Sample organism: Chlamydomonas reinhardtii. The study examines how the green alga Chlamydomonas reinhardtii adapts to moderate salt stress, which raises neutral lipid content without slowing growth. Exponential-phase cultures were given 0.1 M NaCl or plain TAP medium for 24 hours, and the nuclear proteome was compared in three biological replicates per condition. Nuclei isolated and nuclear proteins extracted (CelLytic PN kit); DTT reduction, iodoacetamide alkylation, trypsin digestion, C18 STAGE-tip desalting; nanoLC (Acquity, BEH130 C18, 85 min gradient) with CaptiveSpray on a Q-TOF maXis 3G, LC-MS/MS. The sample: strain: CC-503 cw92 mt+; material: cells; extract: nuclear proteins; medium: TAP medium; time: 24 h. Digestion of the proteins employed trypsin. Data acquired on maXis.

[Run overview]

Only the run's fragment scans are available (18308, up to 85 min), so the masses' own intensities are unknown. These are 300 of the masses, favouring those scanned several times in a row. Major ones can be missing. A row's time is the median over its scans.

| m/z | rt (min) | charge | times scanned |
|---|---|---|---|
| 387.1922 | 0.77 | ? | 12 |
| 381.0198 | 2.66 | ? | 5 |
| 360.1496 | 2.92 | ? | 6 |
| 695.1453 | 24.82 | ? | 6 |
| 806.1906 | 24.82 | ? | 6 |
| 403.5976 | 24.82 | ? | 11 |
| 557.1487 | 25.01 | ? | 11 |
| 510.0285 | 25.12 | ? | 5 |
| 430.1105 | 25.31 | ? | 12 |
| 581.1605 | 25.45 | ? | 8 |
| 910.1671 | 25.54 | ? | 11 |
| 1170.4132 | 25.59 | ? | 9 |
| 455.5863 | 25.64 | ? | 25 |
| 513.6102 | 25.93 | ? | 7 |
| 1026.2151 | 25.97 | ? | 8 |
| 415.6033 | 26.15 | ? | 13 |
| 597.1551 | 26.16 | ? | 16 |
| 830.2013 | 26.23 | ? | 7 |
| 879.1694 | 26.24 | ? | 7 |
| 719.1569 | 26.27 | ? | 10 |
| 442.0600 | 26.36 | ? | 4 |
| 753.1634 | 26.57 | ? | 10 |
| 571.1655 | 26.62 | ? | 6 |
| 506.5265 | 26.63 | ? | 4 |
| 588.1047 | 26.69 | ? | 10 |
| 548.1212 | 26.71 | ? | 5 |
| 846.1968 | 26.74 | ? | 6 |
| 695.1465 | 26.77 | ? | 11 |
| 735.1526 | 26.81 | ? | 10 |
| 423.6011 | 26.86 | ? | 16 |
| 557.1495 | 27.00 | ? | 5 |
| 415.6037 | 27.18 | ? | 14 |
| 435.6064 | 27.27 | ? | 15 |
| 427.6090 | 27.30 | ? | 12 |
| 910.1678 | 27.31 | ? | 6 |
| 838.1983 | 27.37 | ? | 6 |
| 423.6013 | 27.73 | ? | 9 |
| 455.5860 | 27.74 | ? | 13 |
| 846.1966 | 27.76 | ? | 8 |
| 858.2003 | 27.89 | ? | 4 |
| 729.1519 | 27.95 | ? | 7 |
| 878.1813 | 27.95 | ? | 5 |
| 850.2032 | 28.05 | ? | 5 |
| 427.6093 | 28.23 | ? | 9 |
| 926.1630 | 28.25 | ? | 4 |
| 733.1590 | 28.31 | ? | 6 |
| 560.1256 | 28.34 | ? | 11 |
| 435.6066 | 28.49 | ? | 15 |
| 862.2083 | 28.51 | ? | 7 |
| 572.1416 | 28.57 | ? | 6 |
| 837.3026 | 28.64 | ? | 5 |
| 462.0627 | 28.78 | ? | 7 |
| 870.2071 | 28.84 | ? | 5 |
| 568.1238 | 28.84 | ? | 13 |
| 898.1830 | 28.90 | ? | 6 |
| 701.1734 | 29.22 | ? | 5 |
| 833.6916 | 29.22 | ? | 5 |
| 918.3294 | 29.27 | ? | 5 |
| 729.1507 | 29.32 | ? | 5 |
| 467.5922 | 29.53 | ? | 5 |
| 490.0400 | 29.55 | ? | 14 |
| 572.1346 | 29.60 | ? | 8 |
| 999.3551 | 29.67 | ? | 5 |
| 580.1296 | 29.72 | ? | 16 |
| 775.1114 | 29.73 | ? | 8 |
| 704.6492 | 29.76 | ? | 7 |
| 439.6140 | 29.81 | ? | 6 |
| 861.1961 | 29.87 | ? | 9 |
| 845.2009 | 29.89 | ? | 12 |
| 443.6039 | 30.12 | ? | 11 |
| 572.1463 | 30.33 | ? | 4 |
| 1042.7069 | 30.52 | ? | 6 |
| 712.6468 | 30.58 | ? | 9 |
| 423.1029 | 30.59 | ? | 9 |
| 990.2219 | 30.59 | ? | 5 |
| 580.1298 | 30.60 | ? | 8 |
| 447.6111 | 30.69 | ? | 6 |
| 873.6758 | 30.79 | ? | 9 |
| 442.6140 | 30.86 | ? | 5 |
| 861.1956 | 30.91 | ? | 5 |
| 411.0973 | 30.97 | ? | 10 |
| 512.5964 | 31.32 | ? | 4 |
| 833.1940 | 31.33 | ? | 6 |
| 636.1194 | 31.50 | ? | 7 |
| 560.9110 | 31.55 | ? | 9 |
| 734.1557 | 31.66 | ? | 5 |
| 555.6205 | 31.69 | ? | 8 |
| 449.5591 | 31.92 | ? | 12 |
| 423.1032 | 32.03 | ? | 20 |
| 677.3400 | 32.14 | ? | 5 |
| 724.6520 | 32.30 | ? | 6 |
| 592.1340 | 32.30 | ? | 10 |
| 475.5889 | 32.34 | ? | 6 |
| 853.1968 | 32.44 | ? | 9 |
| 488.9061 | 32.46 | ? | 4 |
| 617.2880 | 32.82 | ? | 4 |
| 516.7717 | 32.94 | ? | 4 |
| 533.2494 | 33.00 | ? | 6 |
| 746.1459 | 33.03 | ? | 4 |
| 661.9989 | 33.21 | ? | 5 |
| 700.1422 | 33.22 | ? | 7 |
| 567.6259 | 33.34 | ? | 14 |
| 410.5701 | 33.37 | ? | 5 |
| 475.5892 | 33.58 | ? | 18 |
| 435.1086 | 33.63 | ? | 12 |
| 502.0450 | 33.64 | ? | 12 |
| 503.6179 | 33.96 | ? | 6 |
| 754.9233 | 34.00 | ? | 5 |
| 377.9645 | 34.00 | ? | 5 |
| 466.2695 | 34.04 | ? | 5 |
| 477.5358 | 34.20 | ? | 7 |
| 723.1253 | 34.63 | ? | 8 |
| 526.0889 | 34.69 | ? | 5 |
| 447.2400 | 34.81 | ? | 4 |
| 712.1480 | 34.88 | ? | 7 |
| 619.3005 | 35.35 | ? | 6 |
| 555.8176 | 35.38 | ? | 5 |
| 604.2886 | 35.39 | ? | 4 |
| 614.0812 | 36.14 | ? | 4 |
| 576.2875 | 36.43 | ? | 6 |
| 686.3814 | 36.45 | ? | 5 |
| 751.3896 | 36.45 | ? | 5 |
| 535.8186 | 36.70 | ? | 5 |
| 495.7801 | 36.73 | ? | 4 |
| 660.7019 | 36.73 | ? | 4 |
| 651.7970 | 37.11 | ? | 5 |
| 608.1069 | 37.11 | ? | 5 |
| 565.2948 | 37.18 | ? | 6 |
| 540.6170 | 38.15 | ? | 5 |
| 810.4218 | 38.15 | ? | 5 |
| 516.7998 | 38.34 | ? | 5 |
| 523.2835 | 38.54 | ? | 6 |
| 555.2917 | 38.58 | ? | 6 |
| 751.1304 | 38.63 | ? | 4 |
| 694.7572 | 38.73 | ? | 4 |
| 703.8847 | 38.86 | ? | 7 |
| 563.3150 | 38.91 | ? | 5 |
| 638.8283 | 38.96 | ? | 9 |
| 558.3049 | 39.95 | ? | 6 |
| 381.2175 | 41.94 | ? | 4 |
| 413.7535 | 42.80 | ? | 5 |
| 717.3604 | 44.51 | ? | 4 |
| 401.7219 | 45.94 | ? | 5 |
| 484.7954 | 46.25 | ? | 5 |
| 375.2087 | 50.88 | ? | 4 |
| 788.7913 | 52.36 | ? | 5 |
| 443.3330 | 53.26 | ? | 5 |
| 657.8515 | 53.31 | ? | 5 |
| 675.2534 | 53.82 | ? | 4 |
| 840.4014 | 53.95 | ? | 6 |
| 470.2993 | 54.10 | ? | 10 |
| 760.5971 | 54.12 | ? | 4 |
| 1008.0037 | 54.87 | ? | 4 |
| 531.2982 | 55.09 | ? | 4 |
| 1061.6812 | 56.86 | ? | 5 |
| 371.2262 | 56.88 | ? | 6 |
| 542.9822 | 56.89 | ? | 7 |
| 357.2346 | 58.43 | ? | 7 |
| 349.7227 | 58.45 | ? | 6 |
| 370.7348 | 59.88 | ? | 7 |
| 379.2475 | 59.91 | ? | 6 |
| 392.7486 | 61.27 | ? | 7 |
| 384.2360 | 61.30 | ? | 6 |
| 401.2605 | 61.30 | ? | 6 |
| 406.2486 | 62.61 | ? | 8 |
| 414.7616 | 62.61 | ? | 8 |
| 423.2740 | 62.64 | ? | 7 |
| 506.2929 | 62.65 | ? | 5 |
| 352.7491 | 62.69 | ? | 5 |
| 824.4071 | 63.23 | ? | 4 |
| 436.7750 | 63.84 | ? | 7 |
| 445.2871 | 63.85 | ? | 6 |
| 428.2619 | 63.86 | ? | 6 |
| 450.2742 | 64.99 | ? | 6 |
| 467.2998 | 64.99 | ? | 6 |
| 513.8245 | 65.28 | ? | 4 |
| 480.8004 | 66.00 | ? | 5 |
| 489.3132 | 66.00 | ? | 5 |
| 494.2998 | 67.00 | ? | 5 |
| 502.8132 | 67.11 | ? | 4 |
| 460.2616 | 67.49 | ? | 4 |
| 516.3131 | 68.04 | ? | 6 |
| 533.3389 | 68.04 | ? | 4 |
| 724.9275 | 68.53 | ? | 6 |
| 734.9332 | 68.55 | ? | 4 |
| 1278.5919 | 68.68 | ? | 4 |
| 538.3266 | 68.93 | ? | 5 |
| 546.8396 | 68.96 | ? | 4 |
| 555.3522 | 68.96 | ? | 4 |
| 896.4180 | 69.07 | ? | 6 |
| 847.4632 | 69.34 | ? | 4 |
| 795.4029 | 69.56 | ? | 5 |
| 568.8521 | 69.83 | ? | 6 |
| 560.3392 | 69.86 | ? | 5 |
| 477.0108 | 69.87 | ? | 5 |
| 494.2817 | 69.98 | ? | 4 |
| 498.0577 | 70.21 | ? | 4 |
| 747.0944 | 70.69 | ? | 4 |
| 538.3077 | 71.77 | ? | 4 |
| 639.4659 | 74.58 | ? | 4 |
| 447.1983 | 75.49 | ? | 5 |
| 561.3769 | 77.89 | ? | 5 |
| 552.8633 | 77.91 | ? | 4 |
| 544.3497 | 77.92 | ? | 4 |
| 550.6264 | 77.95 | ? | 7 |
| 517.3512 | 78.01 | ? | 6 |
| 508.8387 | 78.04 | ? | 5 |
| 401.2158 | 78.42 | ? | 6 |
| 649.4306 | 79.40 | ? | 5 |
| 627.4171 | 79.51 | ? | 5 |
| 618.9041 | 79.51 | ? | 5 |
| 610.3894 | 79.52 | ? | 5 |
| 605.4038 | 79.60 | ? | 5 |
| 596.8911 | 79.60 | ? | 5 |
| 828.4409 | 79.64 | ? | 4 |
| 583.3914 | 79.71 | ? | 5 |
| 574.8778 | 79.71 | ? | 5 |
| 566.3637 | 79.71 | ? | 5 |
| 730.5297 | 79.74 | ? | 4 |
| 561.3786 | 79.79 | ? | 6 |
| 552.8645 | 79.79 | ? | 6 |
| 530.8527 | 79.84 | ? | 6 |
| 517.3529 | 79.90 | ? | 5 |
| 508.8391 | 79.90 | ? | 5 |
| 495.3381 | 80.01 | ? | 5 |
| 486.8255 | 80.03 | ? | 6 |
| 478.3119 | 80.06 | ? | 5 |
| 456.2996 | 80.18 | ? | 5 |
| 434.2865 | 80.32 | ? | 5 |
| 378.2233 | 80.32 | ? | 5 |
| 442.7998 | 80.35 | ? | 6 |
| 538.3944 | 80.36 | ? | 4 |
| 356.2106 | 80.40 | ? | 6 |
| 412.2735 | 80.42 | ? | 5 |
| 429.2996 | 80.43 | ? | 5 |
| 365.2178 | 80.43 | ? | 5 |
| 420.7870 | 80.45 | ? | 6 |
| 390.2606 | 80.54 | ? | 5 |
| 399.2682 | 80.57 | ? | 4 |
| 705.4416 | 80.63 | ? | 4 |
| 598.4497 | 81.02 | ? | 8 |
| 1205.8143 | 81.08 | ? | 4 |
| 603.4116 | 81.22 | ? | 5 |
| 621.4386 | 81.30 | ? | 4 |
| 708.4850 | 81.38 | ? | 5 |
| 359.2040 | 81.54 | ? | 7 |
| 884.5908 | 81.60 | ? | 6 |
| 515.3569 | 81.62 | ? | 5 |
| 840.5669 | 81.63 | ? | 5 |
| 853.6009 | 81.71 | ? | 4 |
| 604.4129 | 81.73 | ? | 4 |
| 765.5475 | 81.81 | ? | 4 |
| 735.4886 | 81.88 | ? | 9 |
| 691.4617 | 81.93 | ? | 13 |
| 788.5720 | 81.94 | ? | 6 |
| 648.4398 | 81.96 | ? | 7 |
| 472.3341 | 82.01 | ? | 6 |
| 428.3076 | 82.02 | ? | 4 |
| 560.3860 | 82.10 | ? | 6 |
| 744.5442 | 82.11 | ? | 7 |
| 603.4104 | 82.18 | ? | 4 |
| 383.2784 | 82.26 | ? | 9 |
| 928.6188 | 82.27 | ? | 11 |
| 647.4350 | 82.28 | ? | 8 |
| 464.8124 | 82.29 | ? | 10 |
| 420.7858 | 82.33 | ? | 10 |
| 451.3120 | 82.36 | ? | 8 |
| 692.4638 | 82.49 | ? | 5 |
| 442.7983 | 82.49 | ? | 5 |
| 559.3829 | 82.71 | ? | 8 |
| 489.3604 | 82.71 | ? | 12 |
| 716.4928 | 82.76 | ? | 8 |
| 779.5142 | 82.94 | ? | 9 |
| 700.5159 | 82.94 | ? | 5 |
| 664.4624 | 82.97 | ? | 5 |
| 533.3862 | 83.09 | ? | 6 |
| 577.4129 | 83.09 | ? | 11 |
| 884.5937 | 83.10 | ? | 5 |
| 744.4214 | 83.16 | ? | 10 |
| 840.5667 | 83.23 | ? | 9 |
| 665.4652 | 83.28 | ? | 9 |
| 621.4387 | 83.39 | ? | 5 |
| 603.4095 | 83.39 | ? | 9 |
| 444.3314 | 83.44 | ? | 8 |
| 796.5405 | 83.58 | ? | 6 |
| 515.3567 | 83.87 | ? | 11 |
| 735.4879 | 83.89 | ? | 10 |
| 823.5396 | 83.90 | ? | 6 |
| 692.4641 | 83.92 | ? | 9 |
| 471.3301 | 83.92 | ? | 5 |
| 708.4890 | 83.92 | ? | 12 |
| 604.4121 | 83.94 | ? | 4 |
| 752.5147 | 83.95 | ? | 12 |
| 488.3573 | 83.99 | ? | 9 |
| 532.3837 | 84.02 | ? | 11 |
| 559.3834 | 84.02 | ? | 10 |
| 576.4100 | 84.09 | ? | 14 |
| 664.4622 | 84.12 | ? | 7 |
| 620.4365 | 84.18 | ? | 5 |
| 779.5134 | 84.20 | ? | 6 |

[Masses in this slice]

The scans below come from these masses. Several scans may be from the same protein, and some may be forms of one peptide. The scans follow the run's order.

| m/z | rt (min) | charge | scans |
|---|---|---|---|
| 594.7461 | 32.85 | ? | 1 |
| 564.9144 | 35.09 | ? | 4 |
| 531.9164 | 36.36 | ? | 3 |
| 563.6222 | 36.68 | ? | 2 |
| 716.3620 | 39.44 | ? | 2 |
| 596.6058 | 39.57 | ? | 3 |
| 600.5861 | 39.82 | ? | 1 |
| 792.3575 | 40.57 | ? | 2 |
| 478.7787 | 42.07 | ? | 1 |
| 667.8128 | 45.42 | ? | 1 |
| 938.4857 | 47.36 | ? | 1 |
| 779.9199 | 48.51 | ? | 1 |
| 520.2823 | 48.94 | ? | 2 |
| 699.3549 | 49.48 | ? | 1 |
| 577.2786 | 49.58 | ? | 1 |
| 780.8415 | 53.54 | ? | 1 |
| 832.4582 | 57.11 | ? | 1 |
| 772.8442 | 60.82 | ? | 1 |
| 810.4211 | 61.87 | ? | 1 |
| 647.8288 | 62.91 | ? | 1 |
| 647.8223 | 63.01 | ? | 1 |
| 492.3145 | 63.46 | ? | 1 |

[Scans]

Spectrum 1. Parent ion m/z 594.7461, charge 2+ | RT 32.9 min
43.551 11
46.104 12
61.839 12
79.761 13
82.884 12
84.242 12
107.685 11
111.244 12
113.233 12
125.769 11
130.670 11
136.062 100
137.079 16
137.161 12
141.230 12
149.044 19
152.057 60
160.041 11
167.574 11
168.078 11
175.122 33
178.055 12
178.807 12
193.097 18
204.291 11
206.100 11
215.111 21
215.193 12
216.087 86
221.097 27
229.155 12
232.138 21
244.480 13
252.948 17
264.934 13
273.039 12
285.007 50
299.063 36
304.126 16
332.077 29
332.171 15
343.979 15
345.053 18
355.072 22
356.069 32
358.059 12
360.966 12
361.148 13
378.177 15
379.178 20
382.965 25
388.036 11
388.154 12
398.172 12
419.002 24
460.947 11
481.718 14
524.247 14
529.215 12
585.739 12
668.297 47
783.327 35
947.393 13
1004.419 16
Explained peaks: 175.122 = y1 +R, 232.138 = y2 +G, 524.247 = y4 +YE, 668.297 = y6 +SG, 783.327 = y7 +D, 215.111 = y2-NH3, 529.215 = y10-NH3 2+, 168.078 = b3-H2O, 388.154 = b5-H2O, 585.739 = parent-H2O 2+
Suggested sequence: GGAGYDSGYEGR (prob. 0.80)
Protein: RRM domain-containing protein (CHLRE_02g084750v5, A0A2K3E0V2), if the peptide is right

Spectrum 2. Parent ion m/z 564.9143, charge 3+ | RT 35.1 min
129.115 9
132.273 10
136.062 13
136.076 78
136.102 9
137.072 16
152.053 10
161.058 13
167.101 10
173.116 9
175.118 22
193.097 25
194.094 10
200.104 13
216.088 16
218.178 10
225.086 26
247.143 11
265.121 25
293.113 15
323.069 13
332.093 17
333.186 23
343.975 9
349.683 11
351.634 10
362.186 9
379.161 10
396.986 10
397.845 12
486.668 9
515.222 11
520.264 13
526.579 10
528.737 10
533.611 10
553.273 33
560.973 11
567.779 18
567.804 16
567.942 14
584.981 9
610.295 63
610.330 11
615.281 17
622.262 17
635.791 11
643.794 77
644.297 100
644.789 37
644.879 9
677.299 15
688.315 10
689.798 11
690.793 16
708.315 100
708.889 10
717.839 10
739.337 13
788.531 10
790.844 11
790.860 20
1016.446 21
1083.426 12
Explained peaks: 175.118 = y1 +R, 333.186 = y3 +SA, 553.273 = y5 +GY, 610.295 = y6 +G, 739.337 = y7 +E, 1016.446 = y10 +GGY, 615.281 = y12 2+ +GR, 643.794 = y13 2+ +G, 708.315 = y14 2+ +E, 677.299 = b7, 379.161 = GYSA internal, 129.115 = immonium R, 136.076 = immonium Y, 644.297 = y13 2+ isotope
Suggested sequence: GGYEGGRGGYEGGYSAR (prob. 0.99)
Protein: RRM domain-containing protein (CHLRE_02g084750v5, A0A2K3E0V2)

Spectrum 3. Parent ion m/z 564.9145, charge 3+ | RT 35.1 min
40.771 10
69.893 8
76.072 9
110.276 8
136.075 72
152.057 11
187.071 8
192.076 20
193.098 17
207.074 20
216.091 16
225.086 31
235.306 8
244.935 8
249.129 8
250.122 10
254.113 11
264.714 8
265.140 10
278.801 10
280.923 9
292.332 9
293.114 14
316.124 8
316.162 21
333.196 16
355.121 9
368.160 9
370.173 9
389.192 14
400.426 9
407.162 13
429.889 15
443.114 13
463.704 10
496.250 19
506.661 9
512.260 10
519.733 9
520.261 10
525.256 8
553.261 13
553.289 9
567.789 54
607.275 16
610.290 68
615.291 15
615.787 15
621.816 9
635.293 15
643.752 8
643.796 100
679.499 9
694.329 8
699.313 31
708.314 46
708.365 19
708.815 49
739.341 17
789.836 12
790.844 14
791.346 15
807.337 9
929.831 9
Same precursor as scan 2 and at about the same time. Recurring here: scan 2's y6, y7, y12 2+, y13 2+ and y14 2+.
Explained peaks: 496.250 = y4, 610.290 = y6 +GG, 739.341 = y7 +E, 370.173 = y7 2+, 615.291 = y12 2+, 643.796 = y13 2+ +G, 708.314 = y14 2+ +E, 789.836 = y15 2+ +Y, 407.162 = b4, 791.346 = b9, 316.162 = y3-NH3, 635.293 = y13-NH3 2+, 699.313 = y14-H2O 2+, 250.122 = a3, 187.071 = EG internal, 293.114 = YE internal, 136.075 = immonium Y, 708.815 = y14 2+ isotope
Suggested sequence: GGYEGGRGGYEGGYSAR (prob. 0.99)
Protein: RRM domain-containing protein (CHLRE_02g084750v5, A0A2K3E0V2)

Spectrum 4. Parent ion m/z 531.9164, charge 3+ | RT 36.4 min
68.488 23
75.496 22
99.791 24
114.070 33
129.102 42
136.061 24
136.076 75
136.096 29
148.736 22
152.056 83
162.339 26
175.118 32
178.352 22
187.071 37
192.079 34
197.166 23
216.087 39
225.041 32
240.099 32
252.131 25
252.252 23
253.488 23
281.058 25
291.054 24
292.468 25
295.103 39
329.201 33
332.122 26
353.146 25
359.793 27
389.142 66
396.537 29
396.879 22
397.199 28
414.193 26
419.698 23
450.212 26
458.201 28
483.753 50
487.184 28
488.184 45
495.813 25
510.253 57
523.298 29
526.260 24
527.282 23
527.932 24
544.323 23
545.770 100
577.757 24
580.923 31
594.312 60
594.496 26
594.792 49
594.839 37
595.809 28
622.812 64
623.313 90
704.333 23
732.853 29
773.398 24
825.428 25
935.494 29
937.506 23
Explained peaks: 175.118 = y1 +R, 510.253 = y10 2+, 545.770 = y11 2+ +A, 622.812 = y13 2+ +GP, 704.333 = y14 2+ +Y, 732.853 = y15 2+ +G, 187.071 = b2 +EG, 773.398 = y6-H2O, 332.122 = b3-H2O, 389.142 = b4-H2O, 136.076 = immonium Y, 623.313 = y13 2+ isotope
Suggested sequence: EGYGPAGGGGYREPAR (prob. 0.90)
Protein: RRM domain-containing protein (CHLRE_02g084750v5, A0A2K3E0V2)

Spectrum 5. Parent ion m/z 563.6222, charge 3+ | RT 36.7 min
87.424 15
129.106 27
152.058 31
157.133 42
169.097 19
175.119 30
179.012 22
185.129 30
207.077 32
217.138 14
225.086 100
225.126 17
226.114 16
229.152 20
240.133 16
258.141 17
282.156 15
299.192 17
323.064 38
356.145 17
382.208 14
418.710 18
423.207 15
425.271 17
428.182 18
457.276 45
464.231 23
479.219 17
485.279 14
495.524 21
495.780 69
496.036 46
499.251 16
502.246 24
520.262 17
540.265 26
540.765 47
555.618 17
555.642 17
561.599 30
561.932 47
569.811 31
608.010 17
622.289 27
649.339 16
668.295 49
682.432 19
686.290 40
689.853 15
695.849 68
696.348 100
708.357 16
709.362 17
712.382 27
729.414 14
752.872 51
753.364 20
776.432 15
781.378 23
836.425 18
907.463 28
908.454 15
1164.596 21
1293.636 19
Explained peaks: 708.357 = y5, 836.425 = y6 +Q, 418.710 = y6 2+, 907.463 = y7 +A, 1164.596 = y9 +EK, 1293.636 = y10 +E, 695.849 = y11 2+ +P, 752.872 = y12 2+ +N, 502.246 = y12 3+, 185.129 = b2 +AL, 258.141 = y2-H2O, 157.133 = a2, 696.348 = y11 2+ isotope
Suggested sequence: ALNPEEKAQFEREK (prob. 0.99)
Protein: RRM domain-containing protein (CHLRE_02g084750v5, A0A2K3E0V2)

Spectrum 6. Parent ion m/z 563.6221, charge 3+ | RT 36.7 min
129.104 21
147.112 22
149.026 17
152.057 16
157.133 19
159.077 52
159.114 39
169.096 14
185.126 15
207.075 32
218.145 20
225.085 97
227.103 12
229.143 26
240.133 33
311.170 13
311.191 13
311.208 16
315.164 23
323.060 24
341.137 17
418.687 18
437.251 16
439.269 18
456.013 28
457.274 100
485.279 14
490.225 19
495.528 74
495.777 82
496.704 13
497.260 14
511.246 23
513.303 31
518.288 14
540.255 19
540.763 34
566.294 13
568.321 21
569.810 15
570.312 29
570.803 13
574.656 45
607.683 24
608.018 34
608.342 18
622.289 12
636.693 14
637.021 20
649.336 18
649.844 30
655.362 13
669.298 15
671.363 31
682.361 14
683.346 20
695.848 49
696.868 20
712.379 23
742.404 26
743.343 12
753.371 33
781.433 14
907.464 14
The same precursor as scan 5 and at about the same time. Recurring here: scan 5's b2, y7 and y11 2+.
Explained peaks: 147.112 = y1 +K, 907.464 = y7, 518.288 = y8 2+ +K, 695.848 = y11 2+ +PEE, 185.126 = b2 +AL, 157.133 = a2
Suggested sequence: ALNPEEKAQFEREK (prob. 0.90)
Protein: RRM domain-containing protein (CHLRE_02g084750v5, A0A2K3E0V2)

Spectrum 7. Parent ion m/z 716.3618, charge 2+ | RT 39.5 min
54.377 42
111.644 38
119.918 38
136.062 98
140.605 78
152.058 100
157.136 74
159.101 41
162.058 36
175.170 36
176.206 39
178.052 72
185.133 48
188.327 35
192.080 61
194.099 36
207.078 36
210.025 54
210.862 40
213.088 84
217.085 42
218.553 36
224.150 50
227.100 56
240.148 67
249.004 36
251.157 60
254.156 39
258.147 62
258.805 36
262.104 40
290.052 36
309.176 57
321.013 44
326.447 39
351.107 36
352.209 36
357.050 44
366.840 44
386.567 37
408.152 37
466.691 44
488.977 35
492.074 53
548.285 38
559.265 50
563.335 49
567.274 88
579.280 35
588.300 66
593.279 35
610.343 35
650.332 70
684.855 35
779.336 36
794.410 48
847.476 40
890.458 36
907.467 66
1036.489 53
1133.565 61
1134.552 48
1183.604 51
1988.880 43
Compared with scan 5, this peptide measures about 257.14 Da lighter. Moved by the same mass, divided by the ion's charge: scan 5's y6 to 579.280 (y4 here), y7 to 650.332 (y5 here), y9 to 907.467 (y7 here), y10 to 1036.489 (y8 here), y11 2+ to 567.274 (y9 2+ here).
Explained peaks: 579.280 = y4, 650.332 = y5 +A, 907.467 = y7 +EK, 1036.489 = y8 +E, 1133.565 = y9 +P, 567.274 = y9 2+, 157.136 = a2
Suggested sequence: ALNPEEKAQFER (prob. 0.75)
Protein: RRM domain-containing protein (CHLRE_02g084750v5, A0A2K3E0V2), if the peptide is right

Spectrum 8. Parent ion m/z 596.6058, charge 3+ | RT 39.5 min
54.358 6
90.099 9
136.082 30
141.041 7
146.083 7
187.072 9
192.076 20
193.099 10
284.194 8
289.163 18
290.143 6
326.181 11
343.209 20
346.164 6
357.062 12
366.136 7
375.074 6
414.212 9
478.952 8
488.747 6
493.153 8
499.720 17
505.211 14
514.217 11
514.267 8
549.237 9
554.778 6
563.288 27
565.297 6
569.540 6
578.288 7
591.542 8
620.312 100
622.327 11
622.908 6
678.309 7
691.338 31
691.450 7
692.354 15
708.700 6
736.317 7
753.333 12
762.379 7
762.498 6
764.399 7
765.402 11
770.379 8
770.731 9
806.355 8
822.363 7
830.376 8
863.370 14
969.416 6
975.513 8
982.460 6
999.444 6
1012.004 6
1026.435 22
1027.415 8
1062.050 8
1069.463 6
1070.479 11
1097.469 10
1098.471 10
Explained peaks: 343.209 = y3 +PAR, 563.288 = y5 +GY, 620.312 = y6 +G, 762.379 = y8 +AA, 982.460 = y10 +GY, 691.338 = y14 2+, 830.376 = y16 2+ +DY, 346.164 = b7 2+, 806.355 = b8 +D, 863.370 = b9 +G, 1026.435 = b10 +Y, 1097.469 = b11 +A, 549.237 = b11 2+, 326.181 = y3-NH3, 505.211 = b10-NH3 2+, 1098.471 = b11 isotope
Suggested sequence: GADYARGDGYAAGGYPAR (prob. 0.99)
Protein: RRM domain-containing protein (CHLRE_02g084750v5, A0A2K3E0V2)

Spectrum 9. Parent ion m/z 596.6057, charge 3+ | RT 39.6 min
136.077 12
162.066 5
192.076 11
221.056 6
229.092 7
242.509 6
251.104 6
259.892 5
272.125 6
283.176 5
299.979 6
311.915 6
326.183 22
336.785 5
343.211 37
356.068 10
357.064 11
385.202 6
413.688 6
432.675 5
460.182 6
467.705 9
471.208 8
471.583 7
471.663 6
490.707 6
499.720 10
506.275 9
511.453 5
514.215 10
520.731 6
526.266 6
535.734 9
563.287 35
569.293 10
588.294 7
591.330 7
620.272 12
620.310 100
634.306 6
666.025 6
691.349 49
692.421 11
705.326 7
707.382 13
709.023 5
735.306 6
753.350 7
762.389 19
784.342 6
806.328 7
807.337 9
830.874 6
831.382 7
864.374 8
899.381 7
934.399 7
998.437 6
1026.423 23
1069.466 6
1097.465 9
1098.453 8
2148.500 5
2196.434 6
Same precursor as scan 8 and at about the same time. The peaks in common include scan 8's b10, b11, y3, y5, y6 and y8.
Explained peaks: 343.211 = y3 +PAR, 506.275 = y4 +Y, 563.287 = y5 +G, 620.310 = y6 +G, 691.349 = y7 +A, 762.389 = y8 +A, 634.306 = b6, 806.328 = b8 +GD, 1026.423 = b10 +GY, 1097.465 = b11 +A, 807.337 = b17 2+, 326.183 = y3-NH3, 460.182 = b5-H2O, 1069.466 = a11, 136.077 = immonium Y
Suggested sequence: GADYARGDGYAAGGYPAR (prob. 0.99)
Protein: RRM domain-containing protein (CHLRE_02g084750v5, A0A2K3E0V2)

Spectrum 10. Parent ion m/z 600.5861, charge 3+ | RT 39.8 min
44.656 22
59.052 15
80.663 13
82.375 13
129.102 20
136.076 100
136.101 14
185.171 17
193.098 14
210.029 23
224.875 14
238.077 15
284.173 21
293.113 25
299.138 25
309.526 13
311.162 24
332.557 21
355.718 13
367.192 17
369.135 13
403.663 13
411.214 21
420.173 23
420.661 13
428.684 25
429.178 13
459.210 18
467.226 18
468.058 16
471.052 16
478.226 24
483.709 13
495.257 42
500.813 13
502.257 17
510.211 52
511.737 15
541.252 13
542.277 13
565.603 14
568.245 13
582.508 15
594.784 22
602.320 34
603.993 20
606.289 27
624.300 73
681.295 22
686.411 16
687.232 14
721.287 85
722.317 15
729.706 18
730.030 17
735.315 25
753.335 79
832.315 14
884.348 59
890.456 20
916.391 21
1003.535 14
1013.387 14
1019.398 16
Explained peaks: 367.192 = y3 +GYK, 495.257 = y5 +GA, 624.300 = y6 +E, 753.335 = y7 +E, 916.391 = y8 +Y, 721.287 = b7, 884.348 = b8 +Y, 129.102 = y1-H2O, 478.226 = y5-NH3, 606.289 = y6-H2O, 735.315 = y7-H2O, 193.098 = a2, 136.076 = immonium Y
Suggested sequence: GYDRGGDYYEEGAGYK (prob. 0.90)
Protein: RRM domain-containing protein (CHLRE_02g084750v5, A0A2K3E0V2)

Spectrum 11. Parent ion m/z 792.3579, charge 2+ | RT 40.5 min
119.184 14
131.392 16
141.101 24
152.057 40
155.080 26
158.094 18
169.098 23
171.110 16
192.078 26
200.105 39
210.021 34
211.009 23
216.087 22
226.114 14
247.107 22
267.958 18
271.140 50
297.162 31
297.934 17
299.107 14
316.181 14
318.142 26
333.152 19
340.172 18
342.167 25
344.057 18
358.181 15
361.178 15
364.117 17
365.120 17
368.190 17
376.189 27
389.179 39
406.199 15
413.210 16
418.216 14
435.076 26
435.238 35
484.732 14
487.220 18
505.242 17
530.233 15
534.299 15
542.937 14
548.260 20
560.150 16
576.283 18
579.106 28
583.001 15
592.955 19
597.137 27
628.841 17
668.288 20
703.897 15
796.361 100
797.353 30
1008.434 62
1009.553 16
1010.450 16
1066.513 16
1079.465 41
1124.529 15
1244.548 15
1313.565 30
Explained peaks: 376.189 = y4, 668.288 = y6 +YE, 796.361 = y8 +AG, 1008.434 = y10 +PD, 1313.565 = y13 +AYA, 200.105 = b3 +GAA, 271.140 = b4 +A, 505.242 = b6 +AY, 576.283 = b7 +A, 1079.465 = b12, 158.094 = y1-NH3, 358.181 = y4-H2O, 487.220 = y5-H2O
Suggested sequence: GAAAAYAPDAGYEGSGR (prob. 0.99)
Protein: RRM domain-containing protein (CHLRE_02g084750v5, A0A2K3E0V2)

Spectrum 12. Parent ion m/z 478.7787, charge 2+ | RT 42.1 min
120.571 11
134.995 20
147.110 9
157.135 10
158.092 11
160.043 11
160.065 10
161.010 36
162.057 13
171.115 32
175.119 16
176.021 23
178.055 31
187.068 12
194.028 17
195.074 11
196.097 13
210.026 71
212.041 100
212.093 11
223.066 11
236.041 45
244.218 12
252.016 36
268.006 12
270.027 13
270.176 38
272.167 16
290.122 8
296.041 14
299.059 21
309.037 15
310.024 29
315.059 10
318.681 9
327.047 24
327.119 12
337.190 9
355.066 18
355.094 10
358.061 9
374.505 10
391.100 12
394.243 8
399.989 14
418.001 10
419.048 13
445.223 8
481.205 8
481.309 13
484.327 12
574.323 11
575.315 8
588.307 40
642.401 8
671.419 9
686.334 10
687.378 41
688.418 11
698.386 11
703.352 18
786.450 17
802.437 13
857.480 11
Explained peaks: 175.119 = y1 +R, 588.307 = y5, 687.378 = y6 +V, 786.450 = y7 +V, 857.480 = y8 +A, 171.115 = b2 +VA, 270.176 = b3 +V, 158.092 = y1-NH3
Suggested sequence: VAVVLQDGR (prob. 0.80)
Protein: Uncharacterized protein (CHLRE_03g163700v5, A0A2K3DWL3), if the peptide is right

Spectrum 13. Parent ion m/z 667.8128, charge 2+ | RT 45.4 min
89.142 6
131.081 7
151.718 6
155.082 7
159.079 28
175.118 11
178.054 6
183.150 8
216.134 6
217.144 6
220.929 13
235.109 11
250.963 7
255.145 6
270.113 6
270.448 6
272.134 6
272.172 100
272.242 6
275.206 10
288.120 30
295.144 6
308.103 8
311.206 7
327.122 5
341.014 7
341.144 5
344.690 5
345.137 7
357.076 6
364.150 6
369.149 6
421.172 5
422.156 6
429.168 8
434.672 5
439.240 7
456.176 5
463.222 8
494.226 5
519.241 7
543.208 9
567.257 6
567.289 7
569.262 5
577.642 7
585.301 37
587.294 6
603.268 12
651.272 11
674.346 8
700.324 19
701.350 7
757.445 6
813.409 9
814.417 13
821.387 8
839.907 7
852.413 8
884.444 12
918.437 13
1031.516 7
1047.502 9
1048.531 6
Explained peaks: 175.118 = y1 +R, 272.172 = y2 +P, 585.301 = y5 +PTD, 700.324 = y6 +D, 813.409 = y7 +L, 884.444 = y8 +A, 1047.502 = y9 +Y, 159.079 = b2 +SA, 288.120 = b3 +E, 255.145 = y2-NH3, 567.289 = y5-H2O, 270.113 = b3-H2O, 131.081 = a2, 235.109 = YA internal, 364.150 = AEY internal
Suggested sequence: SAEYALDPTDPR (prob. 0.99)
Protein: NUC153 domain-containing protein (CHLRE_10g452500v5, A8I029)

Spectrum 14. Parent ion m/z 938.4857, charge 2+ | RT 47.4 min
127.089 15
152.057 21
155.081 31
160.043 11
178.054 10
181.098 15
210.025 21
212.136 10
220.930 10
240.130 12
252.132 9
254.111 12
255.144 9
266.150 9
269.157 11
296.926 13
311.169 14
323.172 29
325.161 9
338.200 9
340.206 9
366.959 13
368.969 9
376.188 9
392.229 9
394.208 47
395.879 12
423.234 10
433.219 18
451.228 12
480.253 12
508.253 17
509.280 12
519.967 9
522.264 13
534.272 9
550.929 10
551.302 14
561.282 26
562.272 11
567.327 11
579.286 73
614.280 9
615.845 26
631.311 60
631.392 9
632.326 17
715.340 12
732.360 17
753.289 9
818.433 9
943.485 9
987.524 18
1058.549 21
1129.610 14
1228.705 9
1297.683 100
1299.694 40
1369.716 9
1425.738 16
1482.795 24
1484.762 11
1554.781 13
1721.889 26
Explained peaks: 376.188 = y4, 433.219 = y5 +G, 534.272 = y6 +T, 631.311 = y7 +P, 732.360 = y8 +T, 987.524 = y11 +AAL, 1058.549 = y12 +A, 1129.610 = y13 +A, 1297.683 = y15 +PA, 1425.738 = y17 +GA, 1482.795 = y18 +G, 1721.889 = y21 +PAA, 155.081 = b2 +GP, 252.132 = b3 +P, 323.172 = b4 +A, 394.208 = b5 +A, 451.228 = b6 +G, 508.253 = b7 +G, 579.286 = b8 +A, 614.280 = y7-NH3, 715.340 = y8-NH3, 561.282 = b8-H2O, 127.089 = a2, 423.234 = a6, 480.253 = a7, 266.150 = PPA internal, 311.169 = APAA internal
Suggested sequence: GPPAAGGAPAAAAALTPTGSGGR (prob. 0.99)
Protein: RRM domain-containing protein (CHLRE_02g084750v5, A0A2K3E0V2)

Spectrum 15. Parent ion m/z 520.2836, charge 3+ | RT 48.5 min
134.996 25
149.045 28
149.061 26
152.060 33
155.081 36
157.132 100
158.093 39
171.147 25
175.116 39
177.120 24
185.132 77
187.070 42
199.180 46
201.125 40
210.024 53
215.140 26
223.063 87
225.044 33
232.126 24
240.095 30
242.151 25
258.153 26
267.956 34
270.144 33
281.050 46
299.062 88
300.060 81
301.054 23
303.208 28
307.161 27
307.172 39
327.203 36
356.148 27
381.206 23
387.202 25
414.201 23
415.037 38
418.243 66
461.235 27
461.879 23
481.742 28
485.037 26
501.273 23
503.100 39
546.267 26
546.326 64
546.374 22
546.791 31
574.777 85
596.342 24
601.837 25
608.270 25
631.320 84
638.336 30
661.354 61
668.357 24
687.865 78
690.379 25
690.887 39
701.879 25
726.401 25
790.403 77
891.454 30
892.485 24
Explained peaks: 175.116 = y1 +R, 418.243 = y4 +SVG, 546.326 = y5 +K, 661.354 = y6 +D, 790.403 = y7 +E, 891.454 = y8 +T, 481.742 = y9 2+ +A, 546.267 = y10 2+ +E, 574.777 = y11 2+ +G, 631.320 = y12 2+ +L, 687.865 = y13 2+ +L, 185.132 = b2 +AL, 158.093 = y1-NH3, 157.132 = a2
Suggested sequence: ALLLGEATEDKSVGR (prob. 0.99)
Protein: NUC153 domain-containing protein (CHLRE_10g452500v5, A8I029)

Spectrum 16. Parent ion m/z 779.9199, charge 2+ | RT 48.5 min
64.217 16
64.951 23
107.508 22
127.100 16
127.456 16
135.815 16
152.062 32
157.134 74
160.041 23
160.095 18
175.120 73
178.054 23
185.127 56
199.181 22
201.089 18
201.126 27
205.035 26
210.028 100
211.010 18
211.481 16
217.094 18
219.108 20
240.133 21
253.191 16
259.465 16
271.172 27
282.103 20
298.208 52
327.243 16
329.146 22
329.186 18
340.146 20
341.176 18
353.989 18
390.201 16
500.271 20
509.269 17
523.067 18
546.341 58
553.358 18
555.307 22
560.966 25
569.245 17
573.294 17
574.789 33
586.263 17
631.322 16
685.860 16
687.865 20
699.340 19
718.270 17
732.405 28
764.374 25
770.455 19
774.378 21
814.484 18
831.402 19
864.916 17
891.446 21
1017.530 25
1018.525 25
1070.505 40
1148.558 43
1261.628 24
Same neutral mass as scan 15, at another charge and at about the same time. The peaks in common include that scan's b2, y1, y8, y11 2+, y12 2+ and y13 2+.
Explained peaks: 175.120 = y1 +R, 546.341 = y5, 891.446 = y8 +TED, 1148.558 = y11 +GEA, 574.789 = y11 2+, 1261.628 = y12 +L, 631.322 = y12 2+, 687.865 = y13 2+ +L, 185.127 = b2 +AL, 298.208 = b3 +L, 157.134 = a2
Suggested sequence: ALLLGEATEDKSVGR (prob. 0.90)
Protein: NUC153 domain-containing protein (CHLRE_10g452500v5, A8I029)

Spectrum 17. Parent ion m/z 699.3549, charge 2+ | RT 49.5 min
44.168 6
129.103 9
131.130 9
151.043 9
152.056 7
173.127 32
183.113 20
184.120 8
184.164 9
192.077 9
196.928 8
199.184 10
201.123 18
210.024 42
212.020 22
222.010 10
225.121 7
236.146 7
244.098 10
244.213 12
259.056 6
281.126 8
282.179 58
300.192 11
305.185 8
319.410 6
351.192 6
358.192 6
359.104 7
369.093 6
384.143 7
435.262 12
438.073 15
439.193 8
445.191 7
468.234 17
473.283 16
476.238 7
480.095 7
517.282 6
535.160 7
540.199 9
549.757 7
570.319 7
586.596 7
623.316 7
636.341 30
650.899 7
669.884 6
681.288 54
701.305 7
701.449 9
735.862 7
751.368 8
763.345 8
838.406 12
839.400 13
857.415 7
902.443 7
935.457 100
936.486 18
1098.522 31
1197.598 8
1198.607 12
Explained peaks: 473.283 = y4, 636.341 = y5 +Y, 751.368 = y6 +D, 838.406 = y7 +S, 935.457 = y8 +P, 468.234 = y8 2+, 1098.522 = y9 +Y, 1197.598 = y10 +V, 201.123 = b2 +VT, 300.192 = b3 +V, 183.113 = b2-H2O, 282.179 = b3-H2O, 173.127 = a2
Suggested sequence: VTVYPSDYGLQR (prob. 0.99)
Protein: NUC153 domain-containing protein (CHLRE_10g452500v5, A8I029)

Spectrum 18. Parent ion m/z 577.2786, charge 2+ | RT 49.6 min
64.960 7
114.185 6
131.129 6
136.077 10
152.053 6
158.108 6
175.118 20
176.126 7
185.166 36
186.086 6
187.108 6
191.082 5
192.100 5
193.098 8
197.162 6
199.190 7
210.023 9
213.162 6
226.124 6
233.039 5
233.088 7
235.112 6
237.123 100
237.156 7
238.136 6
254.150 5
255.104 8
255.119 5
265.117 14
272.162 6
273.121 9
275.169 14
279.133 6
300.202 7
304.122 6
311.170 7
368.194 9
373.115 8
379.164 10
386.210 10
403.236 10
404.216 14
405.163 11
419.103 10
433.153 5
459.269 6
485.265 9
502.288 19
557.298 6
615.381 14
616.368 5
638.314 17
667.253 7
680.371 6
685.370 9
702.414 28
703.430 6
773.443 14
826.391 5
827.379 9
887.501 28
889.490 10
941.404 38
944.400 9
Explained peaks: 275.169 = y3 +GAK, 404.216 = y4 +E, 638.314 = y6 +SF, 826.391 = y8 +GM, 941.404 = y9 +D, 213.162 = b2 +VI, 386.210 = y4-H2O, 185.166 = a2
Suggested sequence: VIDGMSFEGAK (prob. 0.99)
Protein: RRM domain-containing protein (CHLRE_02g084750v5, A0A2K3E0V2)

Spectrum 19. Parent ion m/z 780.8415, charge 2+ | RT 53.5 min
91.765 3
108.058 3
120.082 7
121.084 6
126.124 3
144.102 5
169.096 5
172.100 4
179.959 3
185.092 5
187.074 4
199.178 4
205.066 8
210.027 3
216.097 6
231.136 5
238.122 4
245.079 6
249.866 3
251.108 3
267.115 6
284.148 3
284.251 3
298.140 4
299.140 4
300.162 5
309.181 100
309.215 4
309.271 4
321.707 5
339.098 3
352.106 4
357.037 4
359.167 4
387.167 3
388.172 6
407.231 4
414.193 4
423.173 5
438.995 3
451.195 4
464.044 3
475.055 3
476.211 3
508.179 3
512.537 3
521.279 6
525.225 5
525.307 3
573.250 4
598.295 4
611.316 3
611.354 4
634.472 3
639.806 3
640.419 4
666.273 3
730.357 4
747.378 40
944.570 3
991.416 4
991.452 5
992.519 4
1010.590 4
Explained peaks: 521.279 = y4, 747.378 = y6 +PE, 991.452 = y8 +ED, 423.173 = b4, 730.357 = y6-NH3, 120.082 = immonium F
Suggested sequence: FAGM(+15.99)FEDPEFQAR (prob. 0.90)
Protein: NUC153 domain-containing protein (CHLRE_10g452500v5, A8I029)

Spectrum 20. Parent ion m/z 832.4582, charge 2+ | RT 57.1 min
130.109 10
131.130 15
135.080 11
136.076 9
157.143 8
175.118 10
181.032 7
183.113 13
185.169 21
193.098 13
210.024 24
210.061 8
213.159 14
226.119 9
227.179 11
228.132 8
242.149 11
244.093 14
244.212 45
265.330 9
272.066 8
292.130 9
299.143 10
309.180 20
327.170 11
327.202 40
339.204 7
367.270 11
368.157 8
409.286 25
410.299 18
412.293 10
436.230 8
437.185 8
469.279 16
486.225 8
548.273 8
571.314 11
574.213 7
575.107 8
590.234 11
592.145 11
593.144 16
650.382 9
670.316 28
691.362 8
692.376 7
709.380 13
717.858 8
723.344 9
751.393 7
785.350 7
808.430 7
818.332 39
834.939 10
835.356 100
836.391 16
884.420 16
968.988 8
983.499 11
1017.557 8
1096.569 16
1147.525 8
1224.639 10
Explained peaks: 175.118 = y1 +R, 785.350 = y6, 884.420 = y7 +V, 1096.569 = y9 +LV, 1224.639 = y10 +Q, 213.159 = b2 +VI, 327.202 = b3 +N
Suggested sequence: VINIQLVVDHETQR (prob. 0.99)
Protein: RRM domain-containing protein (CHLRE_02g084750v5, A0A2K3E0V2)

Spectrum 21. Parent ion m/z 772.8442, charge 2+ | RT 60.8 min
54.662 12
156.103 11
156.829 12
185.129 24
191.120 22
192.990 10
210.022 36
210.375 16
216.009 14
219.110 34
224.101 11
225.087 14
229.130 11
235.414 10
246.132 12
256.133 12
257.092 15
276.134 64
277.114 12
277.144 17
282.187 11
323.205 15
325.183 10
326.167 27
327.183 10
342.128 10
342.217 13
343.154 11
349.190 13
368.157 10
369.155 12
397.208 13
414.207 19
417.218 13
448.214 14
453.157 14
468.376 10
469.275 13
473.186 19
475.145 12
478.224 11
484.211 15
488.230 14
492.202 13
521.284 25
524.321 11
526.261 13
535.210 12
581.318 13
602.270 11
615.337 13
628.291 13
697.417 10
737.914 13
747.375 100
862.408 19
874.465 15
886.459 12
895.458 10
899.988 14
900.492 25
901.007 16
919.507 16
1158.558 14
Explained peaks: 521.284 = y4, 747.375 = y6 +PE, 862.408 = y7 +D, 219.110 = b2 +FA, 276.134 = b3 +G, 229.130 = y2-NH3, 191.120 = a2, 342.128 = EDP internal
Suggested sequence: FAGMFEDPEFQAR (prob. 0.90)
Protein: NUC153 domain-containing protein (CHLRE_10g452500v5, A8I029)

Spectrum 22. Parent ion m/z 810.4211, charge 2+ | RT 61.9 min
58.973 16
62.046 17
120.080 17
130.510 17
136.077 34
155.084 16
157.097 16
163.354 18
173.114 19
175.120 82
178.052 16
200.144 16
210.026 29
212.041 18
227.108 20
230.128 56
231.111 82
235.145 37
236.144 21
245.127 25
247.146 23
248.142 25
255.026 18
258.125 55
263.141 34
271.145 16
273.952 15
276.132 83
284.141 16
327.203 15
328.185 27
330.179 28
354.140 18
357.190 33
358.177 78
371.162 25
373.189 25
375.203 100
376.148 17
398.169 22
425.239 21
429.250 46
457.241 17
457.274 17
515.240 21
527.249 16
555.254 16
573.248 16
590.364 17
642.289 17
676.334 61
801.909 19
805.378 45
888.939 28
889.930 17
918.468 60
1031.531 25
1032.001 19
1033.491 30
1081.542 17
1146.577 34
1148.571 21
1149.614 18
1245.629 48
Explained peaks: 175.120 = y1 +R, 676.334 = y7, 805.378 = y8 +E, 918.468 = y9 +L, 1033.491 = y10 +D, 1146.577 = y11 +L, 1245.629 = y12 +V, 276.132 = b2 +QF, 375.203 = b3 +V, 1031.531 = b9, 245.127 = y2-NH3, 373.189 = y3-NH3, 258.125 = b2-H2O, 357.190 = b3-H2O, 358.177 = b3-NH3, 457.241 = b4-NH3, 248.142 = a2, 801.909 = parent-NH3 2+, 247.146 = FV internal, 328.185 = VLD internal, 120.080 = immonium F
Suggested sequence: QFVVLDLESGAAQSR (prob. 0.99)
Protein: Uncharacterized protein (CHLRE_03g163700v5, A0A2K3DWL3)

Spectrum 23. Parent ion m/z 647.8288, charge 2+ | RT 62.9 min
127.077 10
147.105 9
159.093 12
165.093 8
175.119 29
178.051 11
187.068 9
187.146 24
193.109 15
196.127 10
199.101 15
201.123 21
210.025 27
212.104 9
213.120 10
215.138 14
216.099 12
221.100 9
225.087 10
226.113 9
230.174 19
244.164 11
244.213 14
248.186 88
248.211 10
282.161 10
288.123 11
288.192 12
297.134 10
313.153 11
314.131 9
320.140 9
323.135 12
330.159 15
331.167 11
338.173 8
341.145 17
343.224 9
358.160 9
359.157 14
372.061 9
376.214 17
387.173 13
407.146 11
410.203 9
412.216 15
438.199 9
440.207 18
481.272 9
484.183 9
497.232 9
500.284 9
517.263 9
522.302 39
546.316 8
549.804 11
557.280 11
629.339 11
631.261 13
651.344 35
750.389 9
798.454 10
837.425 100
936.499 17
Explained peaks: 175.119 = y1 +R, 522.302 = y4 +AYL, 651.344 = y5 +E, 837.425 = y6 +W, 936.499 = y7 +V, 359.157 = b4, 341.145 = b4-H2O, 440.207 = b5-H2O, 159.093 = immonium W
Suggested sequence: AGETVWEAYLR (prob. 0.90)
Protein: NUC153 domain-containing protein (CHLRE_10g452500v5, A8I029)

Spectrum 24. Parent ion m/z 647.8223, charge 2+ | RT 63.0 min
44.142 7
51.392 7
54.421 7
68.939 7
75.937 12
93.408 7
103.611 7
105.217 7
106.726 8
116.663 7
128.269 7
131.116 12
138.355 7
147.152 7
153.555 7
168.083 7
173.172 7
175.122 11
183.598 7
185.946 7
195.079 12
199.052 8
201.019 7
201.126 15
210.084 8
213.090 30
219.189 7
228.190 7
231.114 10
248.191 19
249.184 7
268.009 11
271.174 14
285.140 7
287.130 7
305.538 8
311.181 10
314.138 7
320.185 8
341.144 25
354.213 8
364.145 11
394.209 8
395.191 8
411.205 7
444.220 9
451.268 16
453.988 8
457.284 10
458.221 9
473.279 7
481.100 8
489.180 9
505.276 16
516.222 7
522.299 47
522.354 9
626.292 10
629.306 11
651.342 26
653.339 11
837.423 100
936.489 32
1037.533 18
The same precursor as scan 23 and at about the same time. Shared peaks include scan 23's y1, y4, y5, y6 and y7.
Explained peaks: 175.122 = y1 +R, 451.268 = y3 +YL, 522.299 = y4 +A, 651.342 = y5 +E, 837.423 = y6 +W, 936.489 = y7 +V, 1037.533 = y8 +T, 458.221 = b5, 271.174 = y2-NH3, 505.276 = y4-NH3, 341.144 = b4-H2O, 626.292 = b6-H2O
Suggested sequence: AGETVWEAYLR (prob. 0.99)
Protein: NUC153 domain-containing protein (CHLRE_10g452500v5, A8I029)

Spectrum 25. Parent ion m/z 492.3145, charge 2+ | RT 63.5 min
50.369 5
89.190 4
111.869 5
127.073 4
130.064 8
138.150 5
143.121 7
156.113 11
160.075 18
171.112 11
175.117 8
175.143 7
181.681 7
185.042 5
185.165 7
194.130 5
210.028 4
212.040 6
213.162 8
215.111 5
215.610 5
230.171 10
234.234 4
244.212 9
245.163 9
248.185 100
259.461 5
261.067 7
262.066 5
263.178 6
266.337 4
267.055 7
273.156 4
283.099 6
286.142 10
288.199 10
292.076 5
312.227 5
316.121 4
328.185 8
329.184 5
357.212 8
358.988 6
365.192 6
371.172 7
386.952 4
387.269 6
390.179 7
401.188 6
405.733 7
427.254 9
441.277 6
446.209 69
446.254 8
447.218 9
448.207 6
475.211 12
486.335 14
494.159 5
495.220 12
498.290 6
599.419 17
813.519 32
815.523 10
Explained peaks: 175.117 = y1 +R, 288.199 = y2 +L, 387.269 = y3 +V, 486.335 = y4 +V, 599.419 = y5 +L, 813.519 = y7 +DV, 171.112 = b2 +AV, 286.142 = b3 +D, 498.290 = b5 +VL
Suggested sequence: AVDVLVVLR (prob. 0.99)
Protein: NUC153 domain-containing protein (CHLRE_10g452500v5, A8I029)

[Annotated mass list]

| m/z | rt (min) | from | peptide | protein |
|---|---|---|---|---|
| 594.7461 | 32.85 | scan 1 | GGAGYDSGYEGR (uncertain) | RRM domain-containing protein (A0A2K3E0V2), if the peptide is right |
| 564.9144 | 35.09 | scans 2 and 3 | GGYEGGRGGYEGGYSAR | RRM domain-containing protein (A0A2K3E0V2) |
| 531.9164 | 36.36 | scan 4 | EGYGPAGGGGYREPAR | RRM domain-containing protein (A0A2K3E0V2) |
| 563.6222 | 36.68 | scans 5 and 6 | ALNPEEKAQFEREK | RRM domain-containing protein (A0A2K3E0V2) |
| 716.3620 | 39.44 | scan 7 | ALNPEEKAQFER (uncertain) | RRM domain-containing protein (A0A2K3E0V2), if the peptide is right |
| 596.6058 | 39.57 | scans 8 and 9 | GADYARGDGYAAGGYPAR | RRM domain-containing protein (A0A2K3E0V2) |
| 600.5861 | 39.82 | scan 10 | GYDRGGDYYEEGAGYK | RRM domain-containing protein (A0A2K3E0V2) |
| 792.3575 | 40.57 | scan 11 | GAAAAYAPDAGYEGSGR | RRM domain-containing protein (A0A2K3E0V2) |
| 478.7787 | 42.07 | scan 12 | VAVVLQDGR (uncertain) | Uncharacterized protein (A0A2K3DWL3), if the peptide is right |
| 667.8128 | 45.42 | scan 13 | SAEYALDPTDPR | NUC153 domain-containing protein (A8I029) |
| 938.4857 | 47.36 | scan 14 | GPPAAGGAPAAAAALTPTGSGGR | RRM domain-containing protein (A0A2K3E0V2) |
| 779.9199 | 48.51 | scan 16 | ALLLGEATEDKSVGR | NUC153 domain-containing protein (A8I029) |
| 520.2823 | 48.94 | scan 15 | ALLLGEATEDKSVGR | NUC153 domain-containing protein (A8I029) |
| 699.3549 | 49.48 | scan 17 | VTVYPSDYGLQR | NUC153 domain-containing protein (A8I029) |
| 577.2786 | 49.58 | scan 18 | VIDGMSFEGAK | RRM domain-containing protein (A0A2K3E0V2) |
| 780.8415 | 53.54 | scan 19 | FAGM(+15.99)FEDPEFQAR | NUC153 domain-containing protein (A8I029) |
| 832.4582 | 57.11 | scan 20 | VINIQLVVDHETQR | RRM domain-containing protein (A0A2K3E0V2) |
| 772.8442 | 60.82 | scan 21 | FAGMFEDPEFQAR | NUC153 domain-containing protein (A8I029) |
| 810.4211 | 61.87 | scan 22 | QFVVLDLESGAAQSR | Uncharacterized protein (A0A2K3DWL3) |
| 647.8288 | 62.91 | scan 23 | AGETVWEAYLR | NUC153 domain-containing protein (A8I029) |
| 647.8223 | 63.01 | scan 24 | AGETVWEAYLR | NUC153 domain-containing protein (A8I029) |
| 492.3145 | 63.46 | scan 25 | AVDVLVVLR | NUC153 domain-containing protein (A8I029) |

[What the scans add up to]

- Scans 2, 3, 4, 5, 6, 8, 9, 10, 11, 14, 18 and 20: 9 peptides of RRM domain-containing protein (CHLRE_02g084750v5, A0A2K3E0V2). These scans cover residues 80-93, 130-143, 231-241, 481-497, 526-541, 636-653, 708-723 and 738-777 of its 802 residues. Scans 1 and 7 may belong here too.
- Scans 13, 15, 16, 17, 19, 21, 23, 24 and 25: 6 peptides of NUC153 domain-containing protein (CHLRE_10g452500v5, A8I029). These scans cover residues 41-53, 332-340, 352-363, 582-596, 699-709 and 957-968 of its 1059 residues.